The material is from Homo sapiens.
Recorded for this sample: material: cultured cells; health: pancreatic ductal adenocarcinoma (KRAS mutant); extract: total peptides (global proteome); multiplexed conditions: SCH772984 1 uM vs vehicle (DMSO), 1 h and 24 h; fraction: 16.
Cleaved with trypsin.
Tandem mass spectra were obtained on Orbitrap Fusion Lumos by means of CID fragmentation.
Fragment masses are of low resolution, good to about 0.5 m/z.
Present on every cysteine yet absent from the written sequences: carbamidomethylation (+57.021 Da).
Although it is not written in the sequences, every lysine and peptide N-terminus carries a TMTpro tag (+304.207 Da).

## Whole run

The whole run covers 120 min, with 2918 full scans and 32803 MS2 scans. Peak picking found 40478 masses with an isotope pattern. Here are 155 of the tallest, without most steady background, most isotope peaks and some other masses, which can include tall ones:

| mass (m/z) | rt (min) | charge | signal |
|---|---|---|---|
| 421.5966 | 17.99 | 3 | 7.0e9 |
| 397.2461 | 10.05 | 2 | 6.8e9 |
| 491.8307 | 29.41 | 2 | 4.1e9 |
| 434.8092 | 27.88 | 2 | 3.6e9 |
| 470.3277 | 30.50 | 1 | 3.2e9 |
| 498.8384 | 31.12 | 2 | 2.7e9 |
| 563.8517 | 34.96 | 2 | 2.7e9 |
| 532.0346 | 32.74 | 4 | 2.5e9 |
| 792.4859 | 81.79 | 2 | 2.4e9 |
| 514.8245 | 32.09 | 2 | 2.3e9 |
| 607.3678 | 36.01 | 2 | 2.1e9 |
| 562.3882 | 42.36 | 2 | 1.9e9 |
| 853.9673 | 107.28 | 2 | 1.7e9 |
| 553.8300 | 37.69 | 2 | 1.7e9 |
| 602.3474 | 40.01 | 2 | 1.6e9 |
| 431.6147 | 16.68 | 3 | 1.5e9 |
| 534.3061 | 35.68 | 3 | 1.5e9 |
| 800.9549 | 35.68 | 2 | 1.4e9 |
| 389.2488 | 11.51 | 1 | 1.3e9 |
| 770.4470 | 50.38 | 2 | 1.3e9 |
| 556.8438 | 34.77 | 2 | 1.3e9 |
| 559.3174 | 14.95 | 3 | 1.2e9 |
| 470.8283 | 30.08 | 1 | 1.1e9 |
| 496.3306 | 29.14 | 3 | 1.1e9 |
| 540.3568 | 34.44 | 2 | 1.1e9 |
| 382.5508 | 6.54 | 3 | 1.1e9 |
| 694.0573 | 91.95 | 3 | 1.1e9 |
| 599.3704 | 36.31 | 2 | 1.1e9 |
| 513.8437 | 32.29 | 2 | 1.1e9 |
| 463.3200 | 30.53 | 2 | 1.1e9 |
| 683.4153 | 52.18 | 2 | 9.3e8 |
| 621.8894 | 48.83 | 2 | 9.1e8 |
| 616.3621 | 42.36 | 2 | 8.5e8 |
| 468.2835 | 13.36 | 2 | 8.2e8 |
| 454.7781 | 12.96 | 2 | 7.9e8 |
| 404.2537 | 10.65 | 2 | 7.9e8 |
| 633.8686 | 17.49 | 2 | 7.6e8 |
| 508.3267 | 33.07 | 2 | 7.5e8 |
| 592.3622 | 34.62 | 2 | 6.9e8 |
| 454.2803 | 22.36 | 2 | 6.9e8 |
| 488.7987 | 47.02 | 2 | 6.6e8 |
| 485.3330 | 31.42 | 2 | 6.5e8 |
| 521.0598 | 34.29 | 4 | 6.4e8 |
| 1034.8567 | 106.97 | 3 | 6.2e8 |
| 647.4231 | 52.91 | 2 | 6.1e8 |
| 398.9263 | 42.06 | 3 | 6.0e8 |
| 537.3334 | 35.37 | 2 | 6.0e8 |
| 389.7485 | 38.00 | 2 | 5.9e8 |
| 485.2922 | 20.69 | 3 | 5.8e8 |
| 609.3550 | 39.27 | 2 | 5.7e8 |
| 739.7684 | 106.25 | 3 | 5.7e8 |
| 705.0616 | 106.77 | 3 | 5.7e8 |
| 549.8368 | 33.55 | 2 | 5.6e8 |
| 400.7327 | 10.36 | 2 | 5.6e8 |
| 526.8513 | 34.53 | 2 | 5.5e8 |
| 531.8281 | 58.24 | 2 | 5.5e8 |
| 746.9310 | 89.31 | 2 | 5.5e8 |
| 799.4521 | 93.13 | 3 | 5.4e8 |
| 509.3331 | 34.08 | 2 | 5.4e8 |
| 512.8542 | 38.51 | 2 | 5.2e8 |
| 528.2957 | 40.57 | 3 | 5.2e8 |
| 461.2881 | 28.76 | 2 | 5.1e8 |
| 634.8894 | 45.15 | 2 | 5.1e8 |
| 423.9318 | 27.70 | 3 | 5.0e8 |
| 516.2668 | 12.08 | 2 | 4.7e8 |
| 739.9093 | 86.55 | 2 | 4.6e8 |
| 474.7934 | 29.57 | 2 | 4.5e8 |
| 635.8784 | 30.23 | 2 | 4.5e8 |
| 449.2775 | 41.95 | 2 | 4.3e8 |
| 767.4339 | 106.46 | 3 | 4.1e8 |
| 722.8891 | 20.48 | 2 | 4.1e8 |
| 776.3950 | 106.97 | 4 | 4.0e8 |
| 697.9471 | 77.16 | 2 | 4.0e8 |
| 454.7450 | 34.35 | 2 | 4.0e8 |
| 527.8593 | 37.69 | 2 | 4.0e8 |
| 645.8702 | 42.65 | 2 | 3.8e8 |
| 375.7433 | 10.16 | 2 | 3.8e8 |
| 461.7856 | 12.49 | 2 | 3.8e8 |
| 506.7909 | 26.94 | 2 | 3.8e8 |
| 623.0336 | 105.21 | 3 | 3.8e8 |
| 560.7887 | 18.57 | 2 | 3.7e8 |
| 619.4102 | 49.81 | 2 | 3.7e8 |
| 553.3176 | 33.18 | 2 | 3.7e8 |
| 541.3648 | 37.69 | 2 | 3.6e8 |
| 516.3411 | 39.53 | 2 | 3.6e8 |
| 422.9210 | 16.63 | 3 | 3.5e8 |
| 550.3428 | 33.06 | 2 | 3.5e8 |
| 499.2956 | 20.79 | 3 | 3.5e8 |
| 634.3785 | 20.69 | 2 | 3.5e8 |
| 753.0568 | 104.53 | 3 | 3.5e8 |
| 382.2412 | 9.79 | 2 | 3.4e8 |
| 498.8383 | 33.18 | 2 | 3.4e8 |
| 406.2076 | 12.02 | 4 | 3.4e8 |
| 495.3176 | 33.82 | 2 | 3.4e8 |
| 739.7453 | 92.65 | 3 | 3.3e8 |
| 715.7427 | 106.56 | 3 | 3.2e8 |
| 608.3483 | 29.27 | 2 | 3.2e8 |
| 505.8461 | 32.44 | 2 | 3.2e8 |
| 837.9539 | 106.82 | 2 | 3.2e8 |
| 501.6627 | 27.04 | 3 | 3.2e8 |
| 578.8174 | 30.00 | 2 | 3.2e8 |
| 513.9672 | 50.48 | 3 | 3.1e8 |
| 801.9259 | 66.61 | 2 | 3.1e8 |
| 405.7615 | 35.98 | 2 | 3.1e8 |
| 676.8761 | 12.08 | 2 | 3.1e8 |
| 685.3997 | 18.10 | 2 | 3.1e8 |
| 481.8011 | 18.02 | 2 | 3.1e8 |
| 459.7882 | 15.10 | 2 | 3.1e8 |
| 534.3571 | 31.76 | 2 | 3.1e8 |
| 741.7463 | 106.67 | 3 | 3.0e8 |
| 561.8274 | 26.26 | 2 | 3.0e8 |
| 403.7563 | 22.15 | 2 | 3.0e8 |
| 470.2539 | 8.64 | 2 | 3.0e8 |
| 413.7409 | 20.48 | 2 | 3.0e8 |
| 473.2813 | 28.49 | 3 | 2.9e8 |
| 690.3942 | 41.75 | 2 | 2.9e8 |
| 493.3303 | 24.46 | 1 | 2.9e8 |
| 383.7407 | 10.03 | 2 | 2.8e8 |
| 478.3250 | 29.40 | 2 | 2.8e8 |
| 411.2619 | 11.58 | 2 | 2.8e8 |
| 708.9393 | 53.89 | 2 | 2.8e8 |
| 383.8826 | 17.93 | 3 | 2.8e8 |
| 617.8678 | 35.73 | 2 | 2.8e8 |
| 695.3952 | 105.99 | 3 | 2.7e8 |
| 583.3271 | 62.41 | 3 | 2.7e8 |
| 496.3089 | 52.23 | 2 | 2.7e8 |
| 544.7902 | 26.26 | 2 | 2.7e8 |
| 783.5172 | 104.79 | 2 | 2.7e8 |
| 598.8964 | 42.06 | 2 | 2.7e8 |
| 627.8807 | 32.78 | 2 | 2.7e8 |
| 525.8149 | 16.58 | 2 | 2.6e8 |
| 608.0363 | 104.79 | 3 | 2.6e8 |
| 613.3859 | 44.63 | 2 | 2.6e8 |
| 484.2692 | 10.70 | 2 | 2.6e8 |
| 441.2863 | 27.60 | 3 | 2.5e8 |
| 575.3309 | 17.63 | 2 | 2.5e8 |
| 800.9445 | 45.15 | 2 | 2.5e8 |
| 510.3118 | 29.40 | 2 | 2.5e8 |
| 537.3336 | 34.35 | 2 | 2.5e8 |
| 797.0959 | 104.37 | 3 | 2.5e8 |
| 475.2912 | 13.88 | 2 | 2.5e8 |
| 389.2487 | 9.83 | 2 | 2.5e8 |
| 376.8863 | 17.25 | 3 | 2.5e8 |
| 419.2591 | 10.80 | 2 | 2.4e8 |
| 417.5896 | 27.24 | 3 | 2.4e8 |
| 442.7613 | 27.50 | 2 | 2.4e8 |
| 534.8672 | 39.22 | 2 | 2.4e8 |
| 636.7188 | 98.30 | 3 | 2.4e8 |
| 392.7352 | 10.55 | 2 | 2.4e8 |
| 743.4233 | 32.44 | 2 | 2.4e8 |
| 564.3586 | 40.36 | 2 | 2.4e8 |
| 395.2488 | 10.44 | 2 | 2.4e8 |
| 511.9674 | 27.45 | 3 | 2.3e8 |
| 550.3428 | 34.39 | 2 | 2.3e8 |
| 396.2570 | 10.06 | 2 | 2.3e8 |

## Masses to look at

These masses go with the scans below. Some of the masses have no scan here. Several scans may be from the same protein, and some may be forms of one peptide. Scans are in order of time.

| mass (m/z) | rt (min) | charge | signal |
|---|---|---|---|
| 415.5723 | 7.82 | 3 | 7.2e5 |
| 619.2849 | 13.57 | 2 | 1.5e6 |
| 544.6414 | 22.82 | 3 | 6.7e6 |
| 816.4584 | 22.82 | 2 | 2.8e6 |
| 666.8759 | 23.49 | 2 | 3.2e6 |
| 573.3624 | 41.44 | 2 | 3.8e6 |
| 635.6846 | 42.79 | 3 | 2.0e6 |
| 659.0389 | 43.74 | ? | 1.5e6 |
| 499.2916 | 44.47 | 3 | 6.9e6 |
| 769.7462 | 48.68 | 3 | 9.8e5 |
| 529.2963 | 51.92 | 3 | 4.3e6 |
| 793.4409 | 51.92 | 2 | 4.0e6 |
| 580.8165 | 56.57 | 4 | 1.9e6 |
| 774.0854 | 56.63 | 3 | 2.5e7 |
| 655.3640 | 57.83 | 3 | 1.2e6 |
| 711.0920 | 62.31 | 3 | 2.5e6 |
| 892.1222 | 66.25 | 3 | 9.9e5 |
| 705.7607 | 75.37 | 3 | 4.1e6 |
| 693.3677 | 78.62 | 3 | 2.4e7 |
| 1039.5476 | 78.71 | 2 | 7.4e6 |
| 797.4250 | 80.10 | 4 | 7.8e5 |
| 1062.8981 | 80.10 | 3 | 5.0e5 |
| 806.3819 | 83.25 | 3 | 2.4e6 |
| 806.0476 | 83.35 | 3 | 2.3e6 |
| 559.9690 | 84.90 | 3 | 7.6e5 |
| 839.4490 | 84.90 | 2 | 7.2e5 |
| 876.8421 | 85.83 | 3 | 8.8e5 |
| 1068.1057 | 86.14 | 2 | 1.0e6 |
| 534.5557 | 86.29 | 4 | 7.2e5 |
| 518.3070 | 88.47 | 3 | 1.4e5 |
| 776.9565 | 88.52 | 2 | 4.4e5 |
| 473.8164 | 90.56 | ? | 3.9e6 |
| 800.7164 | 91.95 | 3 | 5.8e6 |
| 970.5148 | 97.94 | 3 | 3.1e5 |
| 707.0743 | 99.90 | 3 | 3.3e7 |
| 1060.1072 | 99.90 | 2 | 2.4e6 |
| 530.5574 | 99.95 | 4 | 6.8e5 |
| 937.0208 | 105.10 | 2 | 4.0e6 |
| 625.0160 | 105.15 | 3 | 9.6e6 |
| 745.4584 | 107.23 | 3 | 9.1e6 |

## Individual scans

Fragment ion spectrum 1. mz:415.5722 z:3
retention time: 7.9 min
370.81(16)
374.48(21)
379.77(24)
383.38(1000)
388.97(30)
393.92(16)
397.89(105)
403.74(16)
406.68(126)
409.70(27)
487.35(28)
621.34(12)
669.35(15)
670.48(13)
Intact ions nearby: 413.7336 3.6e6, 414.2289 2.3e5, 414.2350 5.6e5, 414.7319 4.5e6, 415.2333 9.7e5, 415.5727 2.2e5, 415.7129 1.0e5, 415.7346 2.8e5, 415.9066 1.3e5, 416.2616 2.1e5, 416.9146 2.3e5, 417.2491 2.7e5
Fragment matches:
374.48: y3
379.77: b4 2+
397.89: y7-H2O 2+
406.68: y7 2+
409.70: parent-H2O 3+
487.35: y4
Ranked matches:
  QTSHLQAR 99%
Source protein: Deoxynucleotidyltransferase terminal-interacting protein 2 (DNTTIP2, Q5QJE6)

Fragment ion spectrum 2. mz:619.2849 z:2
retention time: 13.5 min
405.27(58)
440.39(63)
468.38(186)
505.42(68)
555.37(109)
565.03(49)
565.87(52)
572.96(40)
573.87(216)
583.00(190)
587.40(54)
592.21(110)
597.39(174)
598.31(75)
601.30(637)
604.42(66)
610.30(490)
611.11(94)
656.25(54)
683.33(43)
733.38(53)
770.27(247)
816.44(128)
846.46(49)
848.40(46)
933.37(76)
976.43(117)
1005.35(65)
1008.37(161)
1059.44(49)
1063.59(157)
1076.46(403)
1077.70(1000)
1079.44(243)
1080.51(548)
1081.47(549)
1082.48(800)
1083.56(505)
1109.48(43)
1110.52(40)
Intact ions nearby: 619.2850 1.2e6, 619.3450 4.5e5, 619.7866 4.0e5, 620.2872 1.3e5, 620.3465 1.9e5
Fragment matches:
405.27: y3-NH3
440.39: a1
468.38: b1
555.37: b2
610.30: parent-H2O 2+
683.33: y5
770.27: y6
816.44: b4
976.43: b5
1063.59: b6
Ranked matches:
  YSTCCSR 99%
Source protein: Pogo transposable element with ZNF domain (POGZ, Q7Z3K3)

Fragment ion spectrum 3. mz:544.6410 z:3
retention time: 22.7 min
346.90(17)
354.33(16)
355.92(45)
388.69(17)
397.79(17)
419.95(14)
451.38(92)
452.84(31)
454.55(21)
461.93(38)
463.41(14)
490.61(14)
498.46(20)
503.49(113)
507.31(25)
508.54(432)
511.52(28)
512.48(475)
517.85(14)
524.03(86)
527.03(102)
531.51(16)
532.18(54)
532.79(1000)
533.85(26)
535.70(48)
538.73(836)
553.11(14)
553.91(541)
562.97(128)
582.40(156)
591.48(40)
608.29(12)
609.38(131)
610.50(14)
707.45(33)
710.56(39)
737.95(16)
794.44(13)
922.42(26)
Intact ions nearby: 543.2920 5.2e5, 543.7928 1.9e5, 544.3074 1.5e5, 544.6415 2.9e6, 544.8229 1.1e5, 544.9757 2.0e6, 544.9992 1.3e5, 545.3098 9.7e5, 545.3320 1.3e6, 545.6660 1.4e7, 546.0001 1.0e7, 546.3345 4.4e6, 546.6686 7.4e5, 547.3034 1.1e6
Fragment matches:
355.92: y4 2+
451.38: y1
452.84: b6-H2O 2+
461.93: b6 2+
503.49: b7-H2O 2+
507.31: b2
508.54: y2
512.48: b7 2+
538.73: parent-H2O 3+
553.91: b8-H2O 2+
562.97: b8 2+
582.40: b9-H2O 2+
609.38: y3
610.50: y3 isotope
707.45: b4
710.56: y4
922.42: b6
Ranked matches:
  TTAESQTTGK 99%
Source protein: Deoxynucleotidyltransferase terminal-interacting protein 2 (DNTTIP2, Q5QJE6)

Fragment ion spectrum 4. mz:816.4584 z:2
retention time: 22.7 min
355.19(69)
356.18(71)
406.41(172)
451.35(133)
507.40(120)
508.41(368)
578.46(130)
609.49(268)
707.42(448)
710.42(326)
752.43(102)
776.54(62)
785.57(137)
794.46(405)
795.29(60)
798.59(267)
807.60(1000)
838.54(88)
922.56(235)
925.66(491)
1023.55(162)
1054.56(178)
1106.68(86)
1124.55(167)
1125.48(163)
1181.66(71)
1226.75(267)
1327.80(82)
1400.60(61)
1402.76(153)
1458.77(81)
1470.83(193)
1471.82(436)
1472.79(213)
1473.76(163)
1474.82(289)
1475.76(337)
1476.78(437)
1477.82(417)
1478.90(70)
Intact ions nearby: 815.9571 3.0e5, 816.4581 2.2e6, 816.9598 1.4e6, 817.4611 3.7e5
The same neutral mass as scan 3, in a different charge state and at about the same time. The peaks in common include scan 3's b2, b4, b6, y1, y2, y3 and y4.
Fragment matches:
406.41: b1
451.35: y1
507.40: b2
508.41: y2
578.46: b3
609.49: y3
707.42: b4
710.42: y4
776.54: b5-H2O
794.46: b5
795.29: b5 isotope
807.60: parent-H2O 2+
838.54: y5
922.56: b6
925.66: y6
1023.55: b7
1054.56: y7
1106.68: b8-H2O
1124.55: b8
1181.66: b9
1226.75: y9
Ranked matches:
  TTAESQTTGK 99%
Source protein: Deoxynucleotidyltransferase terminal-interacting protein 2 (DNTTIP2, Q5QJE6)

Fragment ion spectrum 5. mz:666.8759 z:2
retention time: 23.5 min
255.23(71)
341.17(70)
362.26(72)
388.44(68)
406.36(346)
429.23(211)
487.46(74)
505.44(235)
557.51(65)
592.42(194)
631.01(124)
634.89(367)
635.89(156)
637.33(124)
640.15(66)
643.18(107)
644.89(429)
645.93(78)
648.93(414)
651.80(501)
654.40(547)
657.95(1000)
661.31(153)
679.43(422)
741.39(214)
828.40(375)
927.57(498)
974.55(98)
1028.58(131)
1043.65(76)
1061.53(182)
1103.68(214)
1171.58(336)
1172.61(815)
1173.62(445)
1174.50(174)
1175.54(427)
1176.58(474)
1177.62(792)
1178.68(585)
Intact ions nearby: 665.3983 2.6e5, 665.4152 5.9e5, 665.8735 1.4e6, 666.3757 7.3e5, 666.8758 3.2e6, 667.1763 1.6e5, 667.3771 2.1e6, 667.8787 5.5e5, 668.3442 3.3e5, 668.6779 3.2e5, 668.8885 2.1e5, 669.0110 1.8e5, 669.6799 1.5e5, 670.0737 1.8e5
Fragment matches:
255.23: y2-NH3
341.17: y3-H2O
362.26: y7-H2O 2+
406.36: b1
487.46: b2-H2O
505.44: b2
557.51: y5
592.42: b3
637.33: y6-NH3
654.40: y6
657.95: parent-H2O 2+
661.31: b4-H2O
679.43: b4
741.39: y7
828.40: y8
927.57: y9
974.55: b7
1043.65: b8-H2O
1061.53: b8
Ranked matches:
  TVSSPPTSPR 99%
Source protein: Signal recognition particle subunit SRP72 (SRP72, O76094)

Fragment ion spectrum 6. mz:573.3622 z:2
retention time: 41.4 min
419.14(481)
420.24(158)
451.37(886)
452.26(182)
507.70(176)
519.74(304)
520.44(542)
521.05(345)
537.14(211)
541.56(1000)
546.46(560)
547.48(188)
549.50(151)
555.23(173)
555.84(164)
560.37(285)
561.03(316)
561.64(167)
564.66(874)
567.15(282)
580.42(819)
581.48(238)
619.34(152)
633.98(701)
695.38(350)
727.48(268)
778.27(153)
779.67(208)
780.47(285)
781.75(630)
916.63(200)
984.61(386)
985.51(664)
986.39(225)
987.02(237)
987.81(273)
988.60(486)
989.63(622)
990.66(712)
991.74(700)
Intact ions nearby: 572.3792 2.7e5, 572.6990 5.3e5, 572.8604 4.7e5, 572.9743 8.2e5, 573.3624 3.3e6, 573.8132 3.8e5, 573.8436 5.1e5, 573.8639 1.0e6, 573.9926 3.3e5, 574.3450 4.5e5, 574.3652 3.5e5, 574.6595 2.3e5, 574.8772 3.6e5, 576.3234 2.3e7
Fragment matches: none made
Ranked matches: no confident match

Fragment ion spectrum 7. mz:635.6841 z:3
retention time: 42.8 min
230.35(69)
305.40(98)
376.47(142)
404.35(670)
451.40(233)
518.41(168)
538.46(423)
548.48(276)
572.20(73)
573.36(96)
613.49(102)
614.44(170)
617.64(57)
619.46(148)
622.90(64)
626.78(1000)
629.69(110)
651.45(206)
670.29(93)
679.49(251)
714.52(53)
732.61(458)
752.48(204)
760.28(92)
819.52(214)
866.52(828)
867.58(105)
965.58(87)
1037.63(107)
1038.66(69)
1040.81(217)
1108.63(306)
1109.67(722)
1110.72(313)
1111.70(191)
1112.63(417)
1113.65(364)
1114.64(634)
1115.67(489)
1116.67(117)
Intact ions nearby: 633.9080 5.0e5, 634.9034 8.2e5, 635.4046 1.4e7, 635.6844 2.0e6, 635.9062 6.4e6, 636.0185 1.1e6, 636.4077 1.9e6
Fragment matches:
451.40: y1
548.48: y2
572.20: b8 2+
573.36: y7 2+
617.64: a4
622.90: b9 2+
679.49: y9 2+ or b10 2+
760.28: b5
Ranked matches:
  GEGPDVHM[Oxidation]TLPK 90%
Source protein: Neuroblast differentiation-associated protein AHNAK (AHNAK, Q09666)

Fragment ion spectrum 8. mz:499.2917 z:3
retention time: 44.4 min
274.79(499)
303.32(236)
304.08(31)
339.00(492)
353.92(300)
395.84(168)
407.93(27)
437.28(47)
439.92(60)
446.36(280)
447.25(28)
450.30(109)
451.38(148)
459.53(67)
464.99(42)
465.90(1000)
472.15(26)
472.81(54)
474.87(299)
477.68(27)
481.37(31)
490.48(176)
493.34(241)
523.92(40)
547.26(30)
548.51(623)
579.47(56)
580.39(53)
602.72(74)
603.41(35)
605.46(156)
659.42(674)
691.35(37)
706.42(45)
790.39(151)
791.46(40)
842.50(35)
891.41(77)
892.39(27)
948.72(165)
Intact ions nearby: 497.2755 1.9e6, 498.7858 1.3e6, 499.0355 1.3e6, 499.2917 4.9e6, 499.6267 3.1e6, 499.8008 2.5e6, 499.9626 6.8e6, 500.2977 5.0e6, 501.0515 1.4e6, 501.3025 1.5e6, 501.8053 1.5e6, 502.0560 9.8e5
Fragment matches:
274.79: y2 2+
303.32: y3 2+
353.92: y4 2+
395.84: b5 2+
437.28: b6-H2O 2+
446.36: b6 2+
451.38: y1
465.90: b7-H2O 2+
474.87: b7 2+
493.34: parent-H2O 3+
548.51: y2
605.46: y3
691.35: b4
706.42: y4
790.39: b5
791.46: b5 isotope
891.41: b6
892.39: b6 isotope
948.72: b7
Ranked matches:
  GDVDVTGPK 99%
Source protein: Neuroblast differentiation-associated protein AHNAK (AHNAK, Q09666)

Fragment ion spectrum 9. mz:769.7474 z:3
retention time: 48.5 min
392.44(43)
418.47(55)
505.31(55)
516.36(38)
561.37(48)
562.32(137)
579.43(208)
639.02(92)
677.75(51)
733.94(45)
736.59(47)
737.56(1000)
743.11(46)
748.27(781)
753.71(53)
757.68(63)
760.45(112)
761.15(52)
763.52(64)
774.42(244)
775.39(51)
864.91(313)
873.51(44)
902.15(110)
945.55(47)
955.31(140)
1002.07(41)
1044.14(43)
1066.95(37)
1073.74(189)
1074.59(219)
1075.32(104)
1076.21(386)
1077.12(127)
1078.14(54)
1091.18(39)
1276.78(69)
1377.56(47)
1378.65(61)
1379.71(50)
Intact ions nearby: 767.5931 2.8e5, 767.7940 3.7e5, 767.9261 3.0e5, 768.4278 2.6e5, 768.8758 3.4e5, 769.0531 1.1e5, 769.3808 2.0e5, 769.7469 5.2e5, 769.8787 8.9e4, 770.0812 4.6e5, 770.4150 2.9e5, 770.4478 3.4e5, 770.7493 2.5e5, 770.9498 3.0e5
Fragment matches:
505.31: b2
516.36: b7 2+
561.37: y2-H2O
562.32: b3
579.43: y2
639.02: y8 2+
677.75: b10 2+
774.42: b5
864.91: b13 2+
873.51: y12 2+
902.15: y13 2+
1276.78: y8
Ranked matches:
  SLGPDTRPPECVDQK 99%
Source protein: Polypeptide N-acetylgalactosaminyltransferase 6 (GALNT6, Q8NCL4)

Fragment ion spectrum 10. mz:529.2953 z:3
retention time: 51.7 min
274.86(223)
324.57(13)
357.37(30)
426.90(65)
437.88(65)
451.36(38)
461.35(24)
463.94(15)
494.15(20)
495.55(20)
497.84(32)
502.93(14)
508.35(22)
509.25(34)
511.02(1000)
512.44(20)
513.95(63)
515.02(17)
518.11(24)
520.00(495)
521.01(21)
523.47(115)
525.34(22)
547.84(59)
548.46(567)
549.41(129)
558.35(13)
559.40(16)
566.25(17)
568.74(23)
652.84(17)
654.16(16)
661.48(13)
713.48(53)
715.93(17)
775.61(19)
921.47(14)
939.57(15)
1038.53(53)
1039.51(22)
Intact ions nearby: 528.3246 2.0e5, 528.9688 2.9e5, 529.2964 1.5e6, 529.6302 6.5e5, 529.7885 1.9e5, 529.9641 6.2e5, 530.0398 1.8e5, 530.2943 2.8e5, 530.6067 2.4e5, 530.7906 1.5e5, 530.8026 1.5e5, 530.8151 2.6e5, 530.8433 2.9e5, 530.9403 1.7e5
Fragment matches:
274.86: y2 2+
426.90: b5 2+
451.36: y1
461.35: b6-H2O 2+
511.02: b7-H2O 2+
520.00: b7 2+
523.47: parent-H2O 3+
548.46: y2
549.41: y2 isotope
1038.53: b7
1039.51: b7 isotope
Ranked matches:
  GDM[Oxidation]DISVPK 85%
Source protein: Neuroblast differentiation-associated protein AHNAK (AHNAK, Q09666)

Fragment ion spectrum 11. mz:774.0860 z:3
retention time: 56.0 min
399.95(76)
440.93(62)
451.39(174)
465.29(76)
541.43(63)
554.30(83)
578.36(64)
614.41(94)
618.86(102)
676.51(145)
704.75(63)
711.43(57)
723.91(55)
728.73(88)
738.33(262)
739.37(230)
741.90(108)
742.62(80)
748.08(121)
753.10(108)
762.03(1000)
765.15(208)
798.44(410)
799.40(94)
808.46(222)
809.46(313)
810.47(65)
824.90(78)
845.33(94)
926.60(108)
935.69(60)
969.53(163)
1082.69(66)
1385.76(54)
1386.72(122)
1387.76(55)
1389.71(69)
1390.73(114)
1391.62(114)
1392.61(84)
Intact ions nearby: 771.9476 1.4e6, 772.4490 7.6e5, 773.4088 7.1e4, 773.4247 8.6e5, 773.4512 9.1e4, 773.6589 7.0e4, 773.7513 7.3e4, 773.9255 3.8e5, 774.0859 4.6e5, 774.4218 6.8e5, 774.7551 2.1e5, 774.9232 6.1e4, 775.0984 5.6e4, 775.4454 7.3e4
Fragment matches:
399.95: y4 2+
440.93: b5 2+
451.39: y1
541.43: b2
554.30: b7 2+
614.41: y2
618.86: b8 2+
676.51: b9 2+
704.75: b10 2+
753.10: b11-H2O 2+
762.03: b11 2+
798.44: y4
799.40: y4 isotope
845.33: b13-H2O 2+ or b13-NH3 2+
926.60: b14-H2O 2+
935.69: b14 2+
969.53: y6
1390.73: b10-H2O
1391.62: b10-H2O isotope
Ranked matches:
  VHPEIINEN[Deamidated]GNPSYK 98%
Source protein: Thioredoxin domain-containing protein 12 (TXNDC12, O95881)

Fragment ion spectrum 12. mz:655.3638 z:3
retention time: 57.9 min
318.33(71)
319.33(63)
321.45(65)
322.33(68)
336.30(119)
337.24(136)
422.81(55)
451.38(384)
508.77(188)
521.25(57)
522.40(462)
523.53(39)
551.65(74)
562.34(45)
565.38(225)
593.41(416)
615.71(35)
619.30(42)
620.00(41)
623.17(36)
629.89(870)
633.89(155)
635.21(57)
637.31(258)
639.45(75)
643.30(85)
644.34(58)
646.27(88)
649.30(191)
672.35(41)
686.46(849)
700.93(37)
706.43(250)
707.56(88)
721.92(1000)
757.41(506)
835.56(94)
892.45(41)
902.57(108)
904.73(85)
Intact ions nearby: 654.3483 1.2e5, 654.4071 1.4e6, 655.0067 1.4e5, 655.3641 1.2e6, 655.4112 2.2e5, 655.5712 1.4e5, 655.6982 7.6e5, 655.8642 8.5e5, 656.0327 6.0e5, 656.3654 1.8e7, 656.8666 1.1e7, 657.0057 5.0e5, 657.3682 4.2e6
Fragment matches:
422.81: b4 2+
451.38: y1
508.77: b6 2+
522.40: y2
523.53: y2 isotope
565.38: b7 2+
593.41: y3
649.30: parent-H2O 3+
686.46: b9 2+
706.43: y4
707.56: y4 isotope
721.92: b10 2+
757.41: b11 2+
835.56: y5
Ranked matches:
  CIEHGDLELAAK 99%
Source protein: MICOS complex subunit MIC60 (IMMT, Q16891)

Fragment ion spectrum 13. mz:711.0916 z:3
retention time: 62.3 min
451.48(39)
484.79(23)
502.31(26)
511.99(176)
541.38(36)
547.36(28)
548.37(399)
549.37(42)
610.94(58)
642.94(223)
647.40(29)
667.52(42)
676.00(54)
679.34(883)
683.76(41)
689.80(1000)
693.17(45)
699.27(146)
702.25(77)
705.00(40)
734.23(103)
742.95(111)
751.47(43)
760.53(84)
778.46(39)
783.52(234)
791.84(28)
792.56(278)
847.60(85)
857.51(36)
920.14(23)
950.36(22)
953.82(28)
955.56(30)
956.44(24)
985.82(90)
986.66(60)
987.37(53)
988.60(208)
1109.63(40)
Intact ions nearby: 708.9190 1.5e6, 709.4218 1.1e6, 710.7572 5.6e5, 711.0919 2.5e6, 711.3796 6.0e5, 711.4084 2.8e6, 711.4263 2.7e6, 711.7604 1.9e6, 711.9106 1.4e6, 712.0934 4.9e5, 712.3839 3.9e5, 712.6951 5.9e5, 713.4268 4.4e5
Against scan 10, this peptide measures about 545.39 Da heavier. Shared peaks include scan 10's y1 and y2. Moved by the same mass, divided by the ion's charge: that scan's b5 2+ to 699.27 (b7 2+ here), b7 2+ to 792.56 (b9 2+ here).
Fragment matches:
451.48: y1
511.99: b4 2+
548.37: y2
549.37: y2 isotope
642.94: b6 2+
647.40: y3
699.27: b7 2+
734.23: y4 or b8-H2O 2+
742.95: b8 2+
783.52: b9-H2O 2+
792.56: b9 2+
847.60: y5
857.51: y10 2+
1109.63: y7
Ranked matches:
  IKGDM[Oxidation]DISVPK 99%
Source protein: Neuroblast differentiation-associated protein AHNAK (AHNAK, Q09666)

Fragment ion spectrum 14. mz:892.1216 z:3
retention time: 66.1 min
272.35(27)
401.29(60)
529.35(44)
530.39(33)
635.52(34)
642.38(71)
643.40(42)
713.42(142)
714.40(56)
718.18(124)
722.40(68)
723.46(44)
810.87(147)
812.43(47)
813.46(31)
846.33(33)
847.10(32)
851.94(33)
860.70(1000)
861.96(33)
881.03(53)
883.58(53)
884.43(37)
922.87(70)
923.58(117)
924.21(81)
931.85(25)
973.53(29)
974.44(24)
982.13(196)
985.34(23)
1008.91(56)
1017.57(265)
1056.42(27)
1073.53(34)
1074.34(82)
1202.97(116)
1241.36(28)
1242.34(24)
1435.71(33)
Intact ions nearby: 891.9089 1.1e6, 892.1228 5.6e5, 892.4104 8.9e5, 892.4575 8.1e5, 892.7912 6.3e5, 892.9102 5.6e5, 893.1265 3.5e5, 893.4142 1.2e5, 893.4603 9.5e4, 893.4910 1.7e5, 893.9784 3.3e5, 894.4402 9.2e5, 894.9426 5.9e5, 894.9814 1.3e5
Fragment matches:
272.35: y2
401.29: y3
529.35: y4
635.52: b4
642.38: y5
713.42: y6
714.40: y6 isotope
718.18: b11 2+
722.40: b5
810.87: b13 2+
812.43: y7
813.46: y7 isotope
883.58: y8
884.43: y8 isotope
1073.53: b19 2+
Ranked matches:
  ASTASPCNNNINAATAVALQEPR 90%
Source protein: La-related protein 4 (LARP4, Q71RC2)

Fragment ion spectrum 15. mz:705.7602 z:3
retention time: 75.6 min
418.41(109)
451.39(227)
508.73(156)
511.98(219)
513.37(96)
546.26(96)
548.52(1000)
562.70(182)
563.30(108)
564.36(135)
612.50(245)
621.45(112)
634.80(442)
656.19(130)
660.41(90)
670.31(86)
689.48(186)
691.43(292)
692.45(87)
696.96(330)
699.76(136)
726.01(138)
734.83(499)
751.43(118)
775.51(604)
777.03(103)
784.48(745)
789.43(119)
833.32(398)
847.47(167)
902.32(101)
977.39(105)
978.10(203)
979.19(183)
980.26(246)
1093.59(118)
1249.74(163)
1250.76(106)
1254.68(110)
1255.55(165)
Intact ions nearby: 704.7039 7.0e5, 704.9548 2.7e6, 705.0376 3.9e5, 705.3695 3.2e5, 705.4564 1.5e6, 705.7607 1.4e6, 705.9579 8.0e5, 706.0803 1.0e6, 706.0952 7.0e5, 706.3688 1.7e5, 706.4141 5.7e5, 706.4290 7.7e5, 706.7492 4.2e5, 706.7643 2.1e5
Relative to scan 13, the neutral mass is about 15.99 Da lighter. Shared peaks include that scan's b4 2+, y1, y2 and y5. Moved by the same mass, divided by the ion's charge: scan 13's b6 2+ to 634.80, b7 2+ to 691.43, b9 2+ to 784.48, y7 to 1093.59.
Fragment matches:
418.41: b1
451.39: y1
511.98: b4 2+
548.52: y2
634.80: b6 2+
691.43: b7 2+
726.01: b8-H2O 2+
734.83: b8 2+ or y4
775.51: b9-H2O 2+
784.48: b9 2+
833.32: b10 2+
847.47: y5
1093.59: y7
Ranked matches:
  IKGDMDISVPK 98%
Source protein: Neuroblast differentiation-associated protein AHNAK (AHNAK, Q09666)

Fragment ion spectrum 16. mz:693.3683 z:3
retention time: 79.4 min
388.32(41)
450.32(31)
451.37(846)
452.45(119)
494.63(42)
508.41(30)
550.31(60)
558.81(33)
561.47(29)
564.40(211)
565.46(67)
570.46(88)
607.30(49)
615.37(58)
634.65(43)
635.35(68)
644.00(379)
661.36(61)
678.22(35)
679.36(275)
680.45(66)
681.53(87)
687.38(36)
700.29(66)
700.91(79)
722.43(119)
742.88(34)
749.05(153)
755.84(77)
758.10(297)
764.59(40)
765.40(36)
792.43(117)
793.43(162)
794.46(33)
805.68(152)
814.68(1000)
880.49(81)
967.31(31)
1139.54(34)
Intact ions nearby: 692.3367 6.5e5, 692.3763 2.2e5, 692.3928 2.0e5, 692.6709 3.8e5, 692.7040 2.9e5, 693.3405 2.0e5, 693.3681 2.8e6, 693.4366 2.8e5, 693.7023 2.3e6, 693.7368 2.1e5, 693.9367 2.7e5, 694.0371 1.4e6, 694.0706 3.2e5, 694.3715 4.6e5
Fragment matches:
451.37: y1
452.45: y1 isotope
561.47: b9-H2O 2+
564.40: y2
565.46: y2 isotope
570.46: b9 2+
644.00: b10 2+
661.36: y3-H2O
679.36: y10 2+ or y3
700.29: b11 2+
722.43: b4
749.05: b12-H2O 2+
758.10: b12 2+
792.43: y4
793.43: b5
794.46: b5 isotope
805.68: b13-H2O 2+
814.68: b13 2+
880.49: b6
1139.54: b9
Ranked matches:
  NSSEASSGDFLDLK 99%
Source protein: Jupiter microtubule associated homolog 1 (JPT1, Q9UK76)

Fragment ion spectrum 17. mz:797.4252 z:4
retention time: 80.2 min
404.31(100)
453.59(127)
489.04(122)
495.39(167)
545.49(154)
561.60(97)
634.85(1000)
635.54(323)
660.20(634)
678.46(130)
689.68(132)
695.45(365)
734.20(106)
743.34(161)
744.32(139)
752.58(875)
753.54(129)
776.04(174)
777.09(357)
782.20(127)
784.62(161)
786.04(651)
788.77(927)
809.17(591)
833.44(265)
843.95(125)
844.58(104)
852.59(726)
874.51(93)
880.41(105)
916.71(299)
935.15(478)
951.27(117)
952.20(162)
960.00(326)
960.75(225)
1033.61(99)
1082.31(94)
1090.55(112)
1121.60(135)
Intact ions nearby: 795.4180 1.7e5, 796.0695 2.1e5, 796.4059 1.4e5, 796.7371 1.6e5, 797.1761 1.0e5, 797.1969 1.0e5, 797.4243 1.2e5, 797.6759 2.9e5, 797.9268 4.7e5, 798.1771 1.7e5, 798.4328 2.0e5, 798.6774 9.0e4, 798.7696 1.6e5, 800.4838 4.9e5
Fragment matches:
404.31: b1
489.04: y6 2+
545.49: y7 2+
660.20: y9 2+
689.68: y16 3+
695.45: y10 2+
743.34: b5
752.58: y11 2+
777.09: b12-H2O 2+
786.04: b12 2+
809.17: y12 2+
844.58: b6
852.59: y13 2+
916.71: y14 2+
935.15: b15 2+
960.00: y15 2+
1033.61: y16 2+
1090.55: y17 2+
1121.60: b8
Ranked matches:
  VGPNATYNFSQSLNANDLANSRPK 99%
Source protein: Melanoma-associated antigen D1 (MAGED1, Q9Y5V3)

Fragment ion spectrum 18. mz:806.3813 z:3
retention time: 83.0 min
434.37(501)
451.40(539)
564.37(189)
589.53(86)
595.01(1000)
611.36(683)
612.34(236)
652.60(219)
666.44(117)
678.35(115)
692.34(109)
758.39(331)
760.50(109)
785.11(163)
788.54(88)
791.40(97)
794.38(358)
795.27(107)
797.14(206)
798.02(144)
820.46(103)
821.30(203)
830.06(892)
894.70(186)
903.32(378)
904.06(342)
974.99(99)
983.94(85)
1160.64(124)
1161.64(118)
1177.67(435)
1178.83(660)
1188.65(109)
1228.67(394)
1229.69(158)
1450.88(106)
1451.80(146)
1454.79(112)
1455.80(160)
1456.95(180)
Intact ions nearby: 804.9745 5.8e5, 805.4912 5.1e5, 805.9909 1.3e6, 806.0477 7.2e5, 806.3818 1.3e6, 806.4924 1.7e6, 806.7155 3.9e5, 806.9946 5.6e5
Fragment matches:
434.37: y1-NH3
451.40: y1
595.01: y7 2+
611.36: y2
612.34: y2 isotope
652.60: y8 2+
666.44: b3
758.39: y3
760.50: y10 2+
794.38: b12 2+
830.06: b13 2+
894.70: b14-H2O 2+
903.32: b14 2+
1188.65: y7
1228.67: b9
1229.69: b9 isotope
Ranked matches:
  DVFSGSDTDPDM[Oxidation]AFCK selected as M+1 90%
Source protein: Multifunctional procollagen lysine hydroxylase and glycosyltransferase LH3 (PLOD3, O60568)

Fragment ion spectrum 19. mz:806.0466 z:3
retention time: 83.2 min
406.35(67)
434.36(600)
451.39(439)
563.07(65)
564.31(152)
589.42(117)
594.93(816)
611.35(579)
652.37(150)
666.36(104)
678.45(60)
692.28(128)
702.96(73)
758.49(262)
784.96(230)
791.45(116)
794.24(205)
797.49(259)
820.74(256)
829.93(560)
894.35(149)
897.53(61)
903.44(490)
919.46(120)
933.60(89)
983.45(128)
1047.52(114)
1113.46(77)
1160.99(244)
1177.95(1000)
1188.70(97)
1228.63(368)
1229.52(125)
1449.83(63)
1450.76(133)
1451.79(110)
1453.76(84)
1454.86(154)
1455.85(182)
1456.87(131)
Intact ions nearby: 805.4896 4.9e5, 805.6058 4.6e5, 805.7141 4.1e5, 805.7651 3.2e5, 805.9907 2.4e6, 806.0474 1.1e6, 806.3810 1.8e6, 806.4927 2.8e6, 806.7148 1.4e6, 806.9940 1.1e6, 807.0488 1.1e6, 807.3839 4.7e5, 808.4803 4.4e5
Fragment matches:
434.36: y1-NH3
451.39: y1
594.93: y7 2+
611.35: y2
652.37: y8 2+
666.36: b3
702.96: y9 2+
758.49: y3
794.24: b12 2+
829.93: b13 2+
894.35: b14-H2O 2+
897.53: b6
903.44: b14 2+
983.45: b15 2+
1113.46: b8
1188.70: y7
1228.63: b9
1229.52: b9 isotope
Ranked matches:
  DVFSGSDTDPDM[Oxidation]AFCK 99%
Source protein: Multifunctional procollagen lysine hydroxylase and glycosyltransferase LH3 (PLOD3, O60568)

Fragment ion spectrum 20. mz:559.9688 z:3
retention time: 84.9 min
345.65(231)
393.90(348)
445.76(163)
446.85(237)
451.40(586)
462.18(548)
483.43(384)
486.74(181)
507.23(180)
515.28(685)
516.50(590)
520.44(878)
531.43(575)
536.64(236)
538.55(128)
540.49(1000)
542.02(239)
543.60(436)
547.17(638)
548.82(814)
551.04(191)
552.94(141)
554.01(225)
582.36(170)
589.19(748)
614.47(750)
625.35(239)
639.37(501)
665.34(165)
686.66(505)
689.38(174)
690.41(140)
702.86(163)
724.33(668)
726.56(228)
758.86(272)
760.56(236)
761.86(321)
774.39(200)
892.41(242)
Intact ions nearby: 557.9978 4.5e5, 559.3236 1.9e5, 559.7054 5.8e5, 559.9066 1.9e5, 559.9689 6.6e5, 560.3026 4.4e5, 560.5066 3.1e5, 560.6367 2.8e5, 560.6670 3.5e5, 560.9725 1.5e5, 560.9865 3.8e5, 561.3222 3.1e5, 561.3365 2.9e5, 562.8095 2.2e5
Fragment matches:
393.90: y4 2+
446.85: b6 2+
451.40: y1
486.74: y5 2+
515.28: y6 2+
520.44: b7 2+
548.82: b8 2+
554.01: parent-H2O 3+
582.36: y2
614.47: b9 2+
639.37: y3
892.41: b6
Ranked matches:
  TAGDGWFGMK 99%
Source protein: Deoxynucleotidyltransferase terminal-interacting protein 2 (DNTTIP2, Q5QJE6)

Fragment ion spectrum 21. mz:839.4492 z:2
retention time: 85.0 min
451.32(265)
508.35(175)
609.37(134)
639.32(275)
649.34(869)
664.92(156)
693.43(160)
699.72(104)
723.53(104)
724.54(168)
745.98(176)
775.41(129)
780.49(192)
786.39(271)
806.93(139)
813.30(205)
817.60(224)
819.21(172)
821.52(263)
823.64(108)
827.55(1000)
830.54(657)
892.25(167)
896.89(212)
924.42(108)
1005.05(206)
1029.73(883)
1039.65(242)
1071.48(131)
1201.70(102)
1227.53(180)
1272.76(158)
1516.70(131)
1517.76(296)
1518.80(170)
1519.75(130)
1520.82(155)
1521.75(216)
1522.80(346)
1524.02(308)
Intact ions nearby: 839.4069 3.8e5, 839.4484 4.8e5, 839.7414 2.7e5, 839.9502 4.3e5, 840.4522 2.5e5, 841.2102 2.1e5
Fragment matches:
451.32: y1
639.32: y3
649.34: b4
786.39: y4
830.54: parent-H2O 2+
1029.73: y6
1201.70: y8
1227.53: b9
1272.76: y9
Ranked matches:
  TAGDGWFGMK 99%
Source protein: Deoxynucleotidyltransferase terminal-interacting protein 2 (DNTTIP2, Q5QJE6)

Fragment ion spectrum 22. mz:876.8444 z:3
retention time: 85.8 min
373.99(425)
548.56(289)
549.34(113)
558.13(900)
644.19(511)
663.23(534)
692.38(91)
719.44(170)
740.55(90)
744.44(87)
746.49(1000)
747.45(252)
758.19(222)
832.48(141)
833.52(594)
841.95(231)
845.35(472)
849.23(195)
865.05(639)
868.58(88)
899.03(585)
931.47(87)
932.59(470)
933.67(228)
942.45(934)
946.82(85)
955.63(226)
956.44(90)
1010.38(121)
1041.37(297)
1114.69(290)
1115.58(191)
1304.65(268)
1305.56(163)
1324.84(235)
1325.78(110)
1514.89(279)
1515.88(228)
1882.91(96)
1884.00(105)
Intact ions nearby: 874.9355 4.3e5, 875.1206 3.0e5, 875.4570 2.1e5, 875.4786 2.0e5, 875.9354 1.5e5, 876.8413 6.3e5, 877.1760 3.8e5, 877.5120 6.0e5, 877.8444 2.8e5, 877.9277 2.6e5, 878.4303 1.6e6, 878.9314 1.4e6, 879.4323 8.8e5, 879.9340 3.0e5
Fragment matches:
373.99: y4 2+
558.13: y8 2+
644.19: b11-H2O 2+
663.23: y10 2+
692.38: b12-H2O 2+
744.44: b5
746.49: y4
747.45: y4 isotope
758.19: b13 2+
833.52: y5
841.95: b15 2+
849.23: y14 2+
932.59: b7
933.67: b7 isotope
942.45: b17 2+
1114.69: y8
1115.58: y8 isotope
1304.65: b11
1305.56: b11 isotope
1324.84: y10
1325.78: y10 isotope
1514.89: b13
1515.88: b13 isotope
1882.91: b17
1884.00: b17 isotope
Ranked matches:
  TAPVASTPSSTPIPALSPPTK 90%
Source protein: Pogo transposable element with ZNF domain (POGZ, Q7Z3K3)

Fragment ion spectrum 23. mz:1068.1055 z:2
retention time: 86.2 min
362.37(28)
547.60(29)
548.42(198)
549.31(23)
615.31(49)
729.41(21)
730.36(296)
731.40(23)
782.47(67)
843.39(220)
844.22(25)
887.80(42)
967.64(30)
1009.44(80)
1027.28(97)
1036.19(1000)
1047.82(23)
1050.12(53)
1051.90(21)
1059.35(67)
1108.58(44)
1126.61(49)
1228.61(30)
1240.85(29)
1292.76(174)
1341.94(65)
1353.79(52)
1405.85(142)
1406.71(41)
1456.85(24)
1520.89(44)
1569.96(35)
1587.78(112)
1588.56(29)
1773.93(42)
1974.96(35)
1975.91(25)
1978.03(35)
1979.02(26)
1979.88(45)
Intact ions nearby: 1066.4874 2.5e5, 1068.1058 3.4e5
Fragment matches:
362.37: b1
548.42: y2
549.31: y2 isotope
615.31: b4
730.36: b5
731.40: b5 isotope
782.47: y4
843.39: b6
844.22: b6 isotope
887.80: y14 2+
1009.44: y6
1027.28: b8
1126.61: b9
1240.85: b10
1292.76: y9
1353.79: b11
1405.85: y10
1406.71: y10 isotope
1520.89: y11
1569.96: b13-H2O
1587.78: b13
1773.93: y14
Ranked matches:
  GPGVDLPSVNLSM[Oxidation]PK 99%
Source protein: Neuroblast differentiation-associated protein AHNAK (AHNAK, Q09666)

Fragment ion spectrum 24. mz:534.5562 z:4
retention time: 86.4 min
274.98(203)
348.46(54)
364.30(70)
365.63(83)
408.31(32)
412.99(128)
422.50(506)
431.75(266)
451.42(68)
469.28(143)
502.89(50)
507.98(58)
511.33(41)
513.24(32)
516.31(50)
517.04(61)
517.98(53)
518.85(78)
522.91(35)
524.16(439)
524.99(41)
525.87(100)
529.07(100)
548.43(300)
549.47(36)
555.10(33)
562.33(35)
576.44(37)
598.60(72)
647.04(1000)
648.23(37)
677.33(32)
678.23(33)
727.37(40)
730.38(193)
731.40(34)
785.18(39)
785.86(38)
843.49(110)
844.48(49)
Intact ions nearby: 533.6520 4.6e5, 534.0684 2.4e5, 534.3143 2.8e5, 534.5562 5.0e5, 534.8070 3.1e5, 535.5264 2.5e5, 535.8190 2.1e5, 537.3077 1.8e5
The same neutral mass as scan 23, in a different charge state and at about the same time. Shared peaks include scan 23's b5, b6 and y2.
Fragment matches:
274.98: y2 2+
365.63: b5 2+
422.50: b6 2+
451.42: y1
516.31: b3
548.43: y2
549.47: y2 isotope
647.04: y9 2+
730.38: b5
731.40: b5 isotope
843.49: b6
844.48: b6 isotope
Ranked matches:
  GPGVDLPSVNLSM[Oxidation]PK 99%
Source protein: Neuroblast differentiation-associated protein AHNAK (AHNAK, Q09666)

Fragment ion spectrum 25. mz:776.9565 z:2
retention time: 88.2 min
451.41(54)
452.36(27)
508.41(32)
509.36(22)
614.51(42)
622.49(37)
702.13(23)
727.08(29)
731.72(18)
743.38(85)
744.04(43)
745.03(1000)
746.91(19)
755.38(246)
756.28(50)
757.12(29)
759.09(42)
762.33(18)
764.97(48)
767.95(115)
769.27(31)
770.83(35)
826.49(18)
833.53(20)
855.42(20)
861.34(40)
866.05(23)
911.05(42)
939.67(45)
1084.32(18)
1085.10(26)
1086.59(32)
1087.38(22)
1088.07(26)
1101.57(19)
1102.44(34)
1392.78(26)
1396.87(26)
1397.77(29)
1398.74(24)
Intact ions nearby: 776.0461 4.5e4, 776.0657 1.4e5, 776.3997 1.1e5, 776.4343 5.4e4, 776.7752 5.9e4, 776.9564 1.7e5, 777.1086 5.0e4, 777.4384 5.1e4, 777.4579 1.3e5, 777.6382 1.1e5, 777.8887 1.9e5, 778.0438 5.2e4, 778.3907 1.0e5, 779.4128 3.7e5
Fragment matches:
451.41: y1
614.51: y2
622.49: b3
767.95: parent-H2O 2+
826.49: b5
939.67: b6
Ranked matches:
  FGIM[Oxidation]GLYK 90%
Source protein: Peroxisomal membrane protein PMP34 (SLC25A17, O43808)

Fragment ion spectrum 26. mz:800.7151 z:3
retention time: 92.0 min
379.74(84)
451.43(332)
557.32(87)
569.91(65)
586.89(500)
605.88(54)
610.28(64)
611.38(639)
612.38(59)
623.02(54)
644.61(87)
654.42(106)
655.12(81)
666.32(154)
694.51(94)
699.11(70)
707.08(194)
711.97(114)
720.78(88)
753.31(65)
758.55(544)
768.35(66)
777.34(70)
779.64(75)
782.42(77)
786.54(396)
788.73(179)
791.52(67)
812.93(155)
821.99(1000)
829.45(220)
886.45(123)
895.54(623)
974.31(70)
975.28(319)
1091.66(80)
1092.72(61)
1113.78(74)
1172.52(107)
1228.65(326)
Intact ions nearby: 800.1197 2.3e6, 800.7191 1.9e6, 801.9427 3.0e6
Against scan 19, the neutral mass is about 15.99 Da lighter. The peaks in common include scan 19's b3, b8, b9, y1, y2 and y3. Shifted by that mass, divided by the ion's charge: scan 19's b12 2+ to 786.54, b13 2+ to 821.99, b14 2+ to 895.54, b15 2+ to 975.28, y7 to 1172.52.
Fragment matches:
379.74: y3 2+
451.43: y1
557.32: b8 2+
586.89: y7 2+
605.88: b9-H2O 2+
611.38: y2
612.38: y2 isotope
644.61: y8 2+
654.42: b10-H2O 2+
666.32: b3
711.97: b11-H2O 2+
720.78: b11 2+
753.31: b4
758.55: y3
777.34: b12-H2O 2+
782.42: a5
786.54: b12 2+
812.93: b13-H2O 2+
821.99: b13 2+
829.45: y4
886.45: b14-H2O 2+
895.54: b14 2+
975.28: b15 2+
1113.78: b8
1172.52: y7
1228.65: b9
Ranked matches:
  DVFSGSDTDPDMAFCK 99%
Source protein: Multifunctional procollagen lysine hydroxylase and glycosyltransferase LH3 (PLOD3, O60568)

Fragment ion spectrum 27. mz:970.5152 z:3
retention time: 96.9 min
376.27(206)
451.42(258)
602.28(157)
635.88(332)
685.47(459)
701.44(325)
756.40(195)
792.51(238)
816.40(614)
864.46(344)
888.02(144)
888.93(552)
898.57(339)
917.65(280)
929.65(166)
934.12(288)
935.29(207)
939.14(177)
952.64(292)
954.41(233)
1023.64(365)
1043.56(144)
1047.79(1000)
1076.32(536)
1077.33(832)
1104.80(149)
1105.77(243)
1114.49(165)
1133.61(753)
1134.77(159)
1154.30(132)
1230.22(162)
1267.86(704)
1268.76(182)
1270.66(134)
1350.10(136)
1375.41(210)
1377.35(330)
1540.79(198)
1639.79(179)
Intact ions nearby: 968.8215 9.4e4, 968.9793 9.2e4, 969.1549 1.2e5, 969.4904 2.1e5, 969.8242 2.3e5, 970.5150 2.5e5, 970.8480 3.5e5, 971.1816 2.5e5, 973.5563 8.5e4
Fragment matches:
376.27: b1
451.42: y1
602.28: b3
635.88: y8 2+
685.47: y9 2+
701.44: b4
792.51: y11 2+
816.40: b5
864.46: y4
888.93: b14 2+
898.57: y13 2+
917.65: b15 2+
929.65: b6
934.12: y14 2+
1023.64: b17 2+
1043.56: b7
1047.79: y16 2+
1114.49: b8
1133.61: y7
1134.77: y7 isotope
1230.22: b20 2+
1267.86: y20 2+
1270.66: y8
1540.79: b12
1639.79: b13
Ranked matches:
  APEVN[Deamidated]LNAPDVDVHGPDWNLK 98%
Source protein: Neuroblast differentiation-associated protein AHNAK (AHNAK, Q09666)

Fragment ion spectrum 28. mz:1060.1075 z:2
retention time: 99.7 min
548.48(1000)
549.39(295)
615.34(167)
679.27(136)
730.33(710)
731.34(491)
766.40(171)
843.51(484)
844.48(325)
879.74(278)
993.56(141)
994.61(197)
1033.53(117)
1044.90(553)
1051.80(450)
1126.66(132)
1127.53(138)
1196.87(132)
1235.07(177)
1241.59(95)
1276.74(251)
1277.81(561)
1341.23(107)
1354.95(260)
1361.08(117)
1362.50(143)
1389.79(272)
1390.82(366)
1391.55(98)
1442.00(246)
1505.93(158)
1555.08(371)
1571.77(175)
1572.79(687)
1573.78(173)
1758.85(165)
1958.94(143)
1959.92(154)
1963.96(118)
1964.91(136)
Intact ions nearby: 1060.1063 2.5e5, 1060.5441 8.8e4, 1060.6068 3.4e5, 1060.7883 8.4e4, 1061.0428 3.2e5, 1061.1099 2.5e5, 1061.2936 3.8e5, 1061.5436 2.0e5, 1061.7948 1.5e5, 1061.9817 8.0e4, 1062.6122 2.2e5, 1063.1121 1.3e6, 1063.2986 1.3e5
Compared with scan 24, the neutral mass is about 16.00 Da lighter. The peaks in common include scan 24's b5, b6 and y2.
Fragment matches:
548.48: y2
549.39: y2 isotope
615.34: b4
679.27: y3
730.33: b5
766.40: y4
843.51: b6
844.48: b6 isotope
879.74: y14 2+
993.56: y6
1126.66: b9
1276.74: y9
1389.79: y10
1571.77: b13
Ranked matches:
  GPGVDLPSVNLSMPK 99%
Source protein: Neuroblast differentiation-associated protein AHNAK (AHNAK, Q09666)

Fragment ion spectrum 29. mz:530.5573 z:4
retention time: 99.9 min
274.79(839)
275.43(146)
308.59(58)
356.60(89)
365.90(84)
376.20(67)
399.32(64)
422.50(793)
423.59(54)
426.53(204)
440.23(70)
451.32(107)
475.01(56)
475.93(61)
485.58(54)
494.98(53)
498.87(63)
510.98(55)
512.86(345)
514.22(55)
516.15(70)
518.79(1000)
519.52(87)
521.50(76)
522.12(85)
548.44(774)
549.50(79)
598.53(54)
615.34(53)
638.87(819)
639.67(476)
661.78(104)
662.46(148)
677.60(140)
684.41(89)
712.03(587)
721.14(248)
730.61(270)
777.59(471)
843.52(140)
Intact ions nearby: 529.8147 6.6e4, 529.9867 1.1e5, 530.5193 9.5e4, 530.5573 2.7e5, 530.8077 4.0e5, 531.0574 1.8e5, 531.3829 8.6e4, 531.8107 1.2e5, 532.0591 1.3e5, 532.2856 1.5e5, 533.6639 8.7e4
The same neutral mass as scan 28, in a different charge state and at about the same time. Shared peaks include that scan's b4, b5, b6 and y2.
Fragment matches:
274.79: y2 2+
365.90: b5 2+
422.50: b6 2+
451.32: y1
516.15: b3
548.44: y2
549.50: y2 isotope
615.34: b4
638.87: y9 2+
662.46: y3-NH3
677.60: b11 2+
712.03: b12-H2O 2+
721.14: b12 2+
730.61: b5
777.59: b13-H2O 2+
843.52: b6
Ranked matches:
  GPGVDLPSVNLSMPK 99%
Source protein: Neuroblast differentiation-associated protein AHNAK (AHNAK, Q09666)

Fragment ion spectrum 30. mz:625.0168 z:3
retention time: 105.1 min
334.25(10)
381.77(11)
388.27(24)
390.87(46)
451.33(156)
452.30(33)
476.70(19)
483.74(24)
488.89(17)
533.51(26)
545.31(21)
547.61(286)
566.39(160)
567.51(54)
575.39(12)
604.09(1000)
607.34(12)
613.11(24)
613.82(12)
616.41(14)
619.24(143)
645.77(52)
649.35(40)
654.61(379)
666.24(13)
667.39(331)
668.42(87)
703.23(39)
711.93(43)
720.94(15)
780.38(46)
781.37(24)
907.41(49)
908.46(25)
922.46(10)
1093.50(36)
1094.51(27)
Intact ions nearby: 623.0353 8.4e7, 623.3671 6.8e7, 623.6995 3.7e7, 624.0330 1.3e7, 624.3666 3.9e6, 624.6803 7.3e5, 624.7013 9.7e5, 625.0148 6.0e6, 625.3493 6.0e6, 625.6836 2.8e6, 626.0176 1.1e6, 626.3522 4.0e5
Fragment matches:
390.87: y4 2+
451.33: y1
452.30: y1 isotope
483.74: y5 2+
547.61: b6 2+
566.39: y2
567.51: y2 isotope
604.09: b7 2+
619.24: parent-H2O 3+
649.35: y3-H2O
654.61: b8 2+
667.39: y3
668.42: y3 isotope
711.93: b9 2+
780.38: y4
781.37: y4 isotope
907.41: b5
908.46: b5 isotope
1093.50: b6
1094.51: b6 isotope
Ranked matches:
  TSLDWWITDK 99%
Source protein: Lysosome membrane protein 2 (SCARB2, Q14108)

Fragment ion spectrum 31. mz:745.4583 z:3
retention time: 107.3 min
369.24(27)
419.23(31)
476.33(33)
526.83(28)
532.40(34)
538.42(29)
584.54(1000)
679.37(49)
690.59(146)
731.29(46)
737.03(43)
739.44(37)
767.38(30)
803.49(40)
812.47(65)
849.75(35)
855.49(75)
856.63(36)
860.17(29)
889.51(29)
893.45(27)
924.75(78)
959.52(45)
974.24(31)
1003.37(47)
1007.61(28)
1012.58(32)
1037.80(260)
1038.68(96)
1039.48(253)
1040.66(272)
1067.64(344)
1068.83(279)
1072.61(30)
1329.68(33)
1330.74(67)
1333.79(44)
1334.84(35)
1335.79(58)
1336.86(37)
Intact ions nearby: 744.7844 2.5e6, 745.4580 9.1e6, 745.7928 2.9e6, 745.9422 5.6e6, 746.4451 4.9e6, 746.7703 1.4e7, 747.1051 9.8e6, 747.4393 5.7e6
Fragment matches:
419.23: y7-H2O 2+
476.33: b3 2+
526.83: b4 2+
584.54: b5 2+
690.59: b7 2+
803.49: b9 2+
855.49: y7
856.63: y7 isotope
860.17: b10 2+
924.75: b11 2+
974.24: b12 2+
1067.64: y9
1068.83: y9 isotope
Ranked matches:
  KLTTDPDLILEVLR 99%
Source protein: La-related protein 4 (LARP4, Q71RC2)

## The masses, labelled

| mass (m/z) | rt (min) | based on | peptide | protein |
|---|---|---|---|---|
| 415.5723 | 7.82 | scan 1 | QTSHLQAR | DNTTIP2 |
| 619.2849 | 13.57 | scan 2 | YSTCCSR | POGZ |
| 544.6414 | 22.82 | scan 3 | TTAESQTTGK | DNTTIP2 |
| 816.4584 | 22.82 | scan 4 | TTAESQTTGK | DNTTIP2 |
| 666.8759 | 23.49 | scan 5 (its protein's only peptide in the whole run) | TVSSPPTSPR | SRP72 (rests on one peptide) |
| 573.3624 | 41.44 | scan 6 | unassigned | - |
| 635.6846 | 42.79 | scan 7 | GEGPDVHM[Oxidation]TLPK | AHNAK |
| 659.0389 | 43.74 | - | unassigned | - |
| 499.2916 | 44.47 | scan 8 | GDVDVTGPK | AHNAK |
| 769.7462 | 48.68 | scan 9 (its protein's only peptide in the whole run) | SLGPDTRPPECVDQK | GALNT6 (rests on one peptide) |
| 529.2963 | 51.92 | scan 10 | GDM[Oxidation]DISVPK | AHNAK |
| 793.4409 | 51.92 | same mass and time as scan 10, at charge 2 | GDM[Oxidation]DISVPK | AHNAK |
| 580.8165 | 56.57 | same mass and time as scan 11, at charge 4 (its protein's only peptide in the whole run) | VHPEIINEN[Deamidated]GNPSYK | TXNDC12 (rests on one peptide) |
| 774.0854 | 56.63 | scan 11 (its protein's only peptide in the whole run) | VHPEIINEN[Deamidated]GNPSYK | TXNDC12 (rests on one peptide) |
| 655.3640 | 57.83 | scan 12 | CIEHGDLELAAK | IMMT |
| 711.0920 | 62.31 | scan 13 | IKGDM[Oxidation]DISVPK | AHNAK |
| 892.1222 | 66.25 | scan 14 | ASTASPCNNNINAATAVALQEPR | LARP4 |
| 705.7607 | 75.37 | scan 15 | IKGDMDISVPK | AHNAK |
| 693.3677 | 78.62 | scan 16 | NSSEASSGDFLDLK | JPT1 |
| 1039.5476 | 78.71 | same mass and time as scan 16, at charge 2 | NSSEASSGDFLDLK | JPT1 |
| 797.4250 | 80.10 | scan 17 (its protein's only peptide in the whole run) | VGPNATYNFSQSLNANDLANSRPK | MAGED1 (rests on one peptide) |
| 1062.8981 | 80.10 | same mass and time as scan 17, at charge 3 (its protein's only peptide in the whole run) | VGPNATYNFSQSLNANDLANSRPK | MAGED1 (rests on one peptide) |
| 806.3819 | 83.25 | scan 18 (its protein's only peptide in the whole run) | DVFSGSDTDPDM[Oxidation]AFCK selected as M+1 | PLOD3 (rests on one peptide) |
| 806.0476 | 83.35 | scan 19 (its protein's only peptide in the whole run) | DVFSGSDTDPDM[Oxidation]AFCK | PLOD3 (rests on one peptide) |
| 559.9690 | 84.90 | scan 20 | TAGDGWFGMK | DNTTIP2 |
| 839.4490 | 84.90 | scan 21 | TAGDGWFGMK | DNTTIP2 |
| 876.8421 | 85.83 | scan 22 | TAPVASTPSSTPIPALSPPTK | POGZ |
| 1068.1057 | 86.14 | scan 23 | GPGVDLPSVNLSM[Oxidation]PK | AHNAK |
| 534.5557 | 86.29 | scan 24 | GPGVDLPSVNLSM[Oxidation]PK | AHNAK |
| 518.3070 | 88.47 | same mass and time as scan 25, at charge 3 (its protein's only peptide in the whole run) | FGIM[Oxidation]GLYK | SLC25A17 (rests on one peptide) |
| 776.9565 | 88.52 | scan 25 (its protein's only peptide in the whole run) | FGIM[Oxidation]GLYK | SLC25A17 (rests on one peptide) |
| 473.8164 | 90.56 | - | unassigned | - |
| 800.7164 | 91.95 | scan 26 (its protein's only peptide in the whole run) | DVFSGSDTDPDMAFCK | PLOD3 (rests on one peptide) |
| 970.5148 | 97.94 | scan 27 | APEVN[Deamidated]LNAPDVDVHGPDWNLK | AHNAK |
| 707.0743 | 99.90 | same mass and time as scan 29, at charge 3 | GPGVDLPSVNLSMPK | AHNAK |
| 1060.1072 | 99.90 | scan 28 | GPGVDLPSVNLSMPK | AHNAK |
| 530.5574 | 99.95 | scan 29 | GPGVDLPSVNLSMPK | AHNAK |
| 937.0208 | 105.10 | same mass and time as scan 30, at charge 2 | TSLDWWITDK | SCARB2 |
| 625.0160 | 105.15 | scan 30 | TSLDWWITDK | SCARB2 |
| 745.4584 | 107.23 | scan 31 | KLTTDPDLILEVLR | LARP4 |

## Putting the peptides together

- Scans 1, 3, 4, 20 and 21: 3 peptides of Deoxynucleotidyltransferase terminal-interacting protein 2 (DNTTIP2, Q5QJE6). These scans cover residues 45-54, 243-250 and 640-649 of its 756 residues.
- Scans 2 and 22: 2 peptides of Pogo transposable element with ZNF domain (POGZ, Q7Z3K3). These scans cover residues 429-449 and 778-784 of its 1410 residues.
- Scans 7, 8, 10, 13, 15, 23, 24, 27, 28 and 29: 6 peptides of Neuroblast differentiation-associated protein AHNAK (AHNAK, Q09666). These scans cover residues 643-654, 2851-2859, 3453-3473, 4533-4543 and 5282-5296 of its 5890 residues.
- Scans 14 and 31: 2 peptides of La-related protein 4 (LARP4, Q71RC2). These scans cover residues 165-178 and 593-615 of its 724 residues.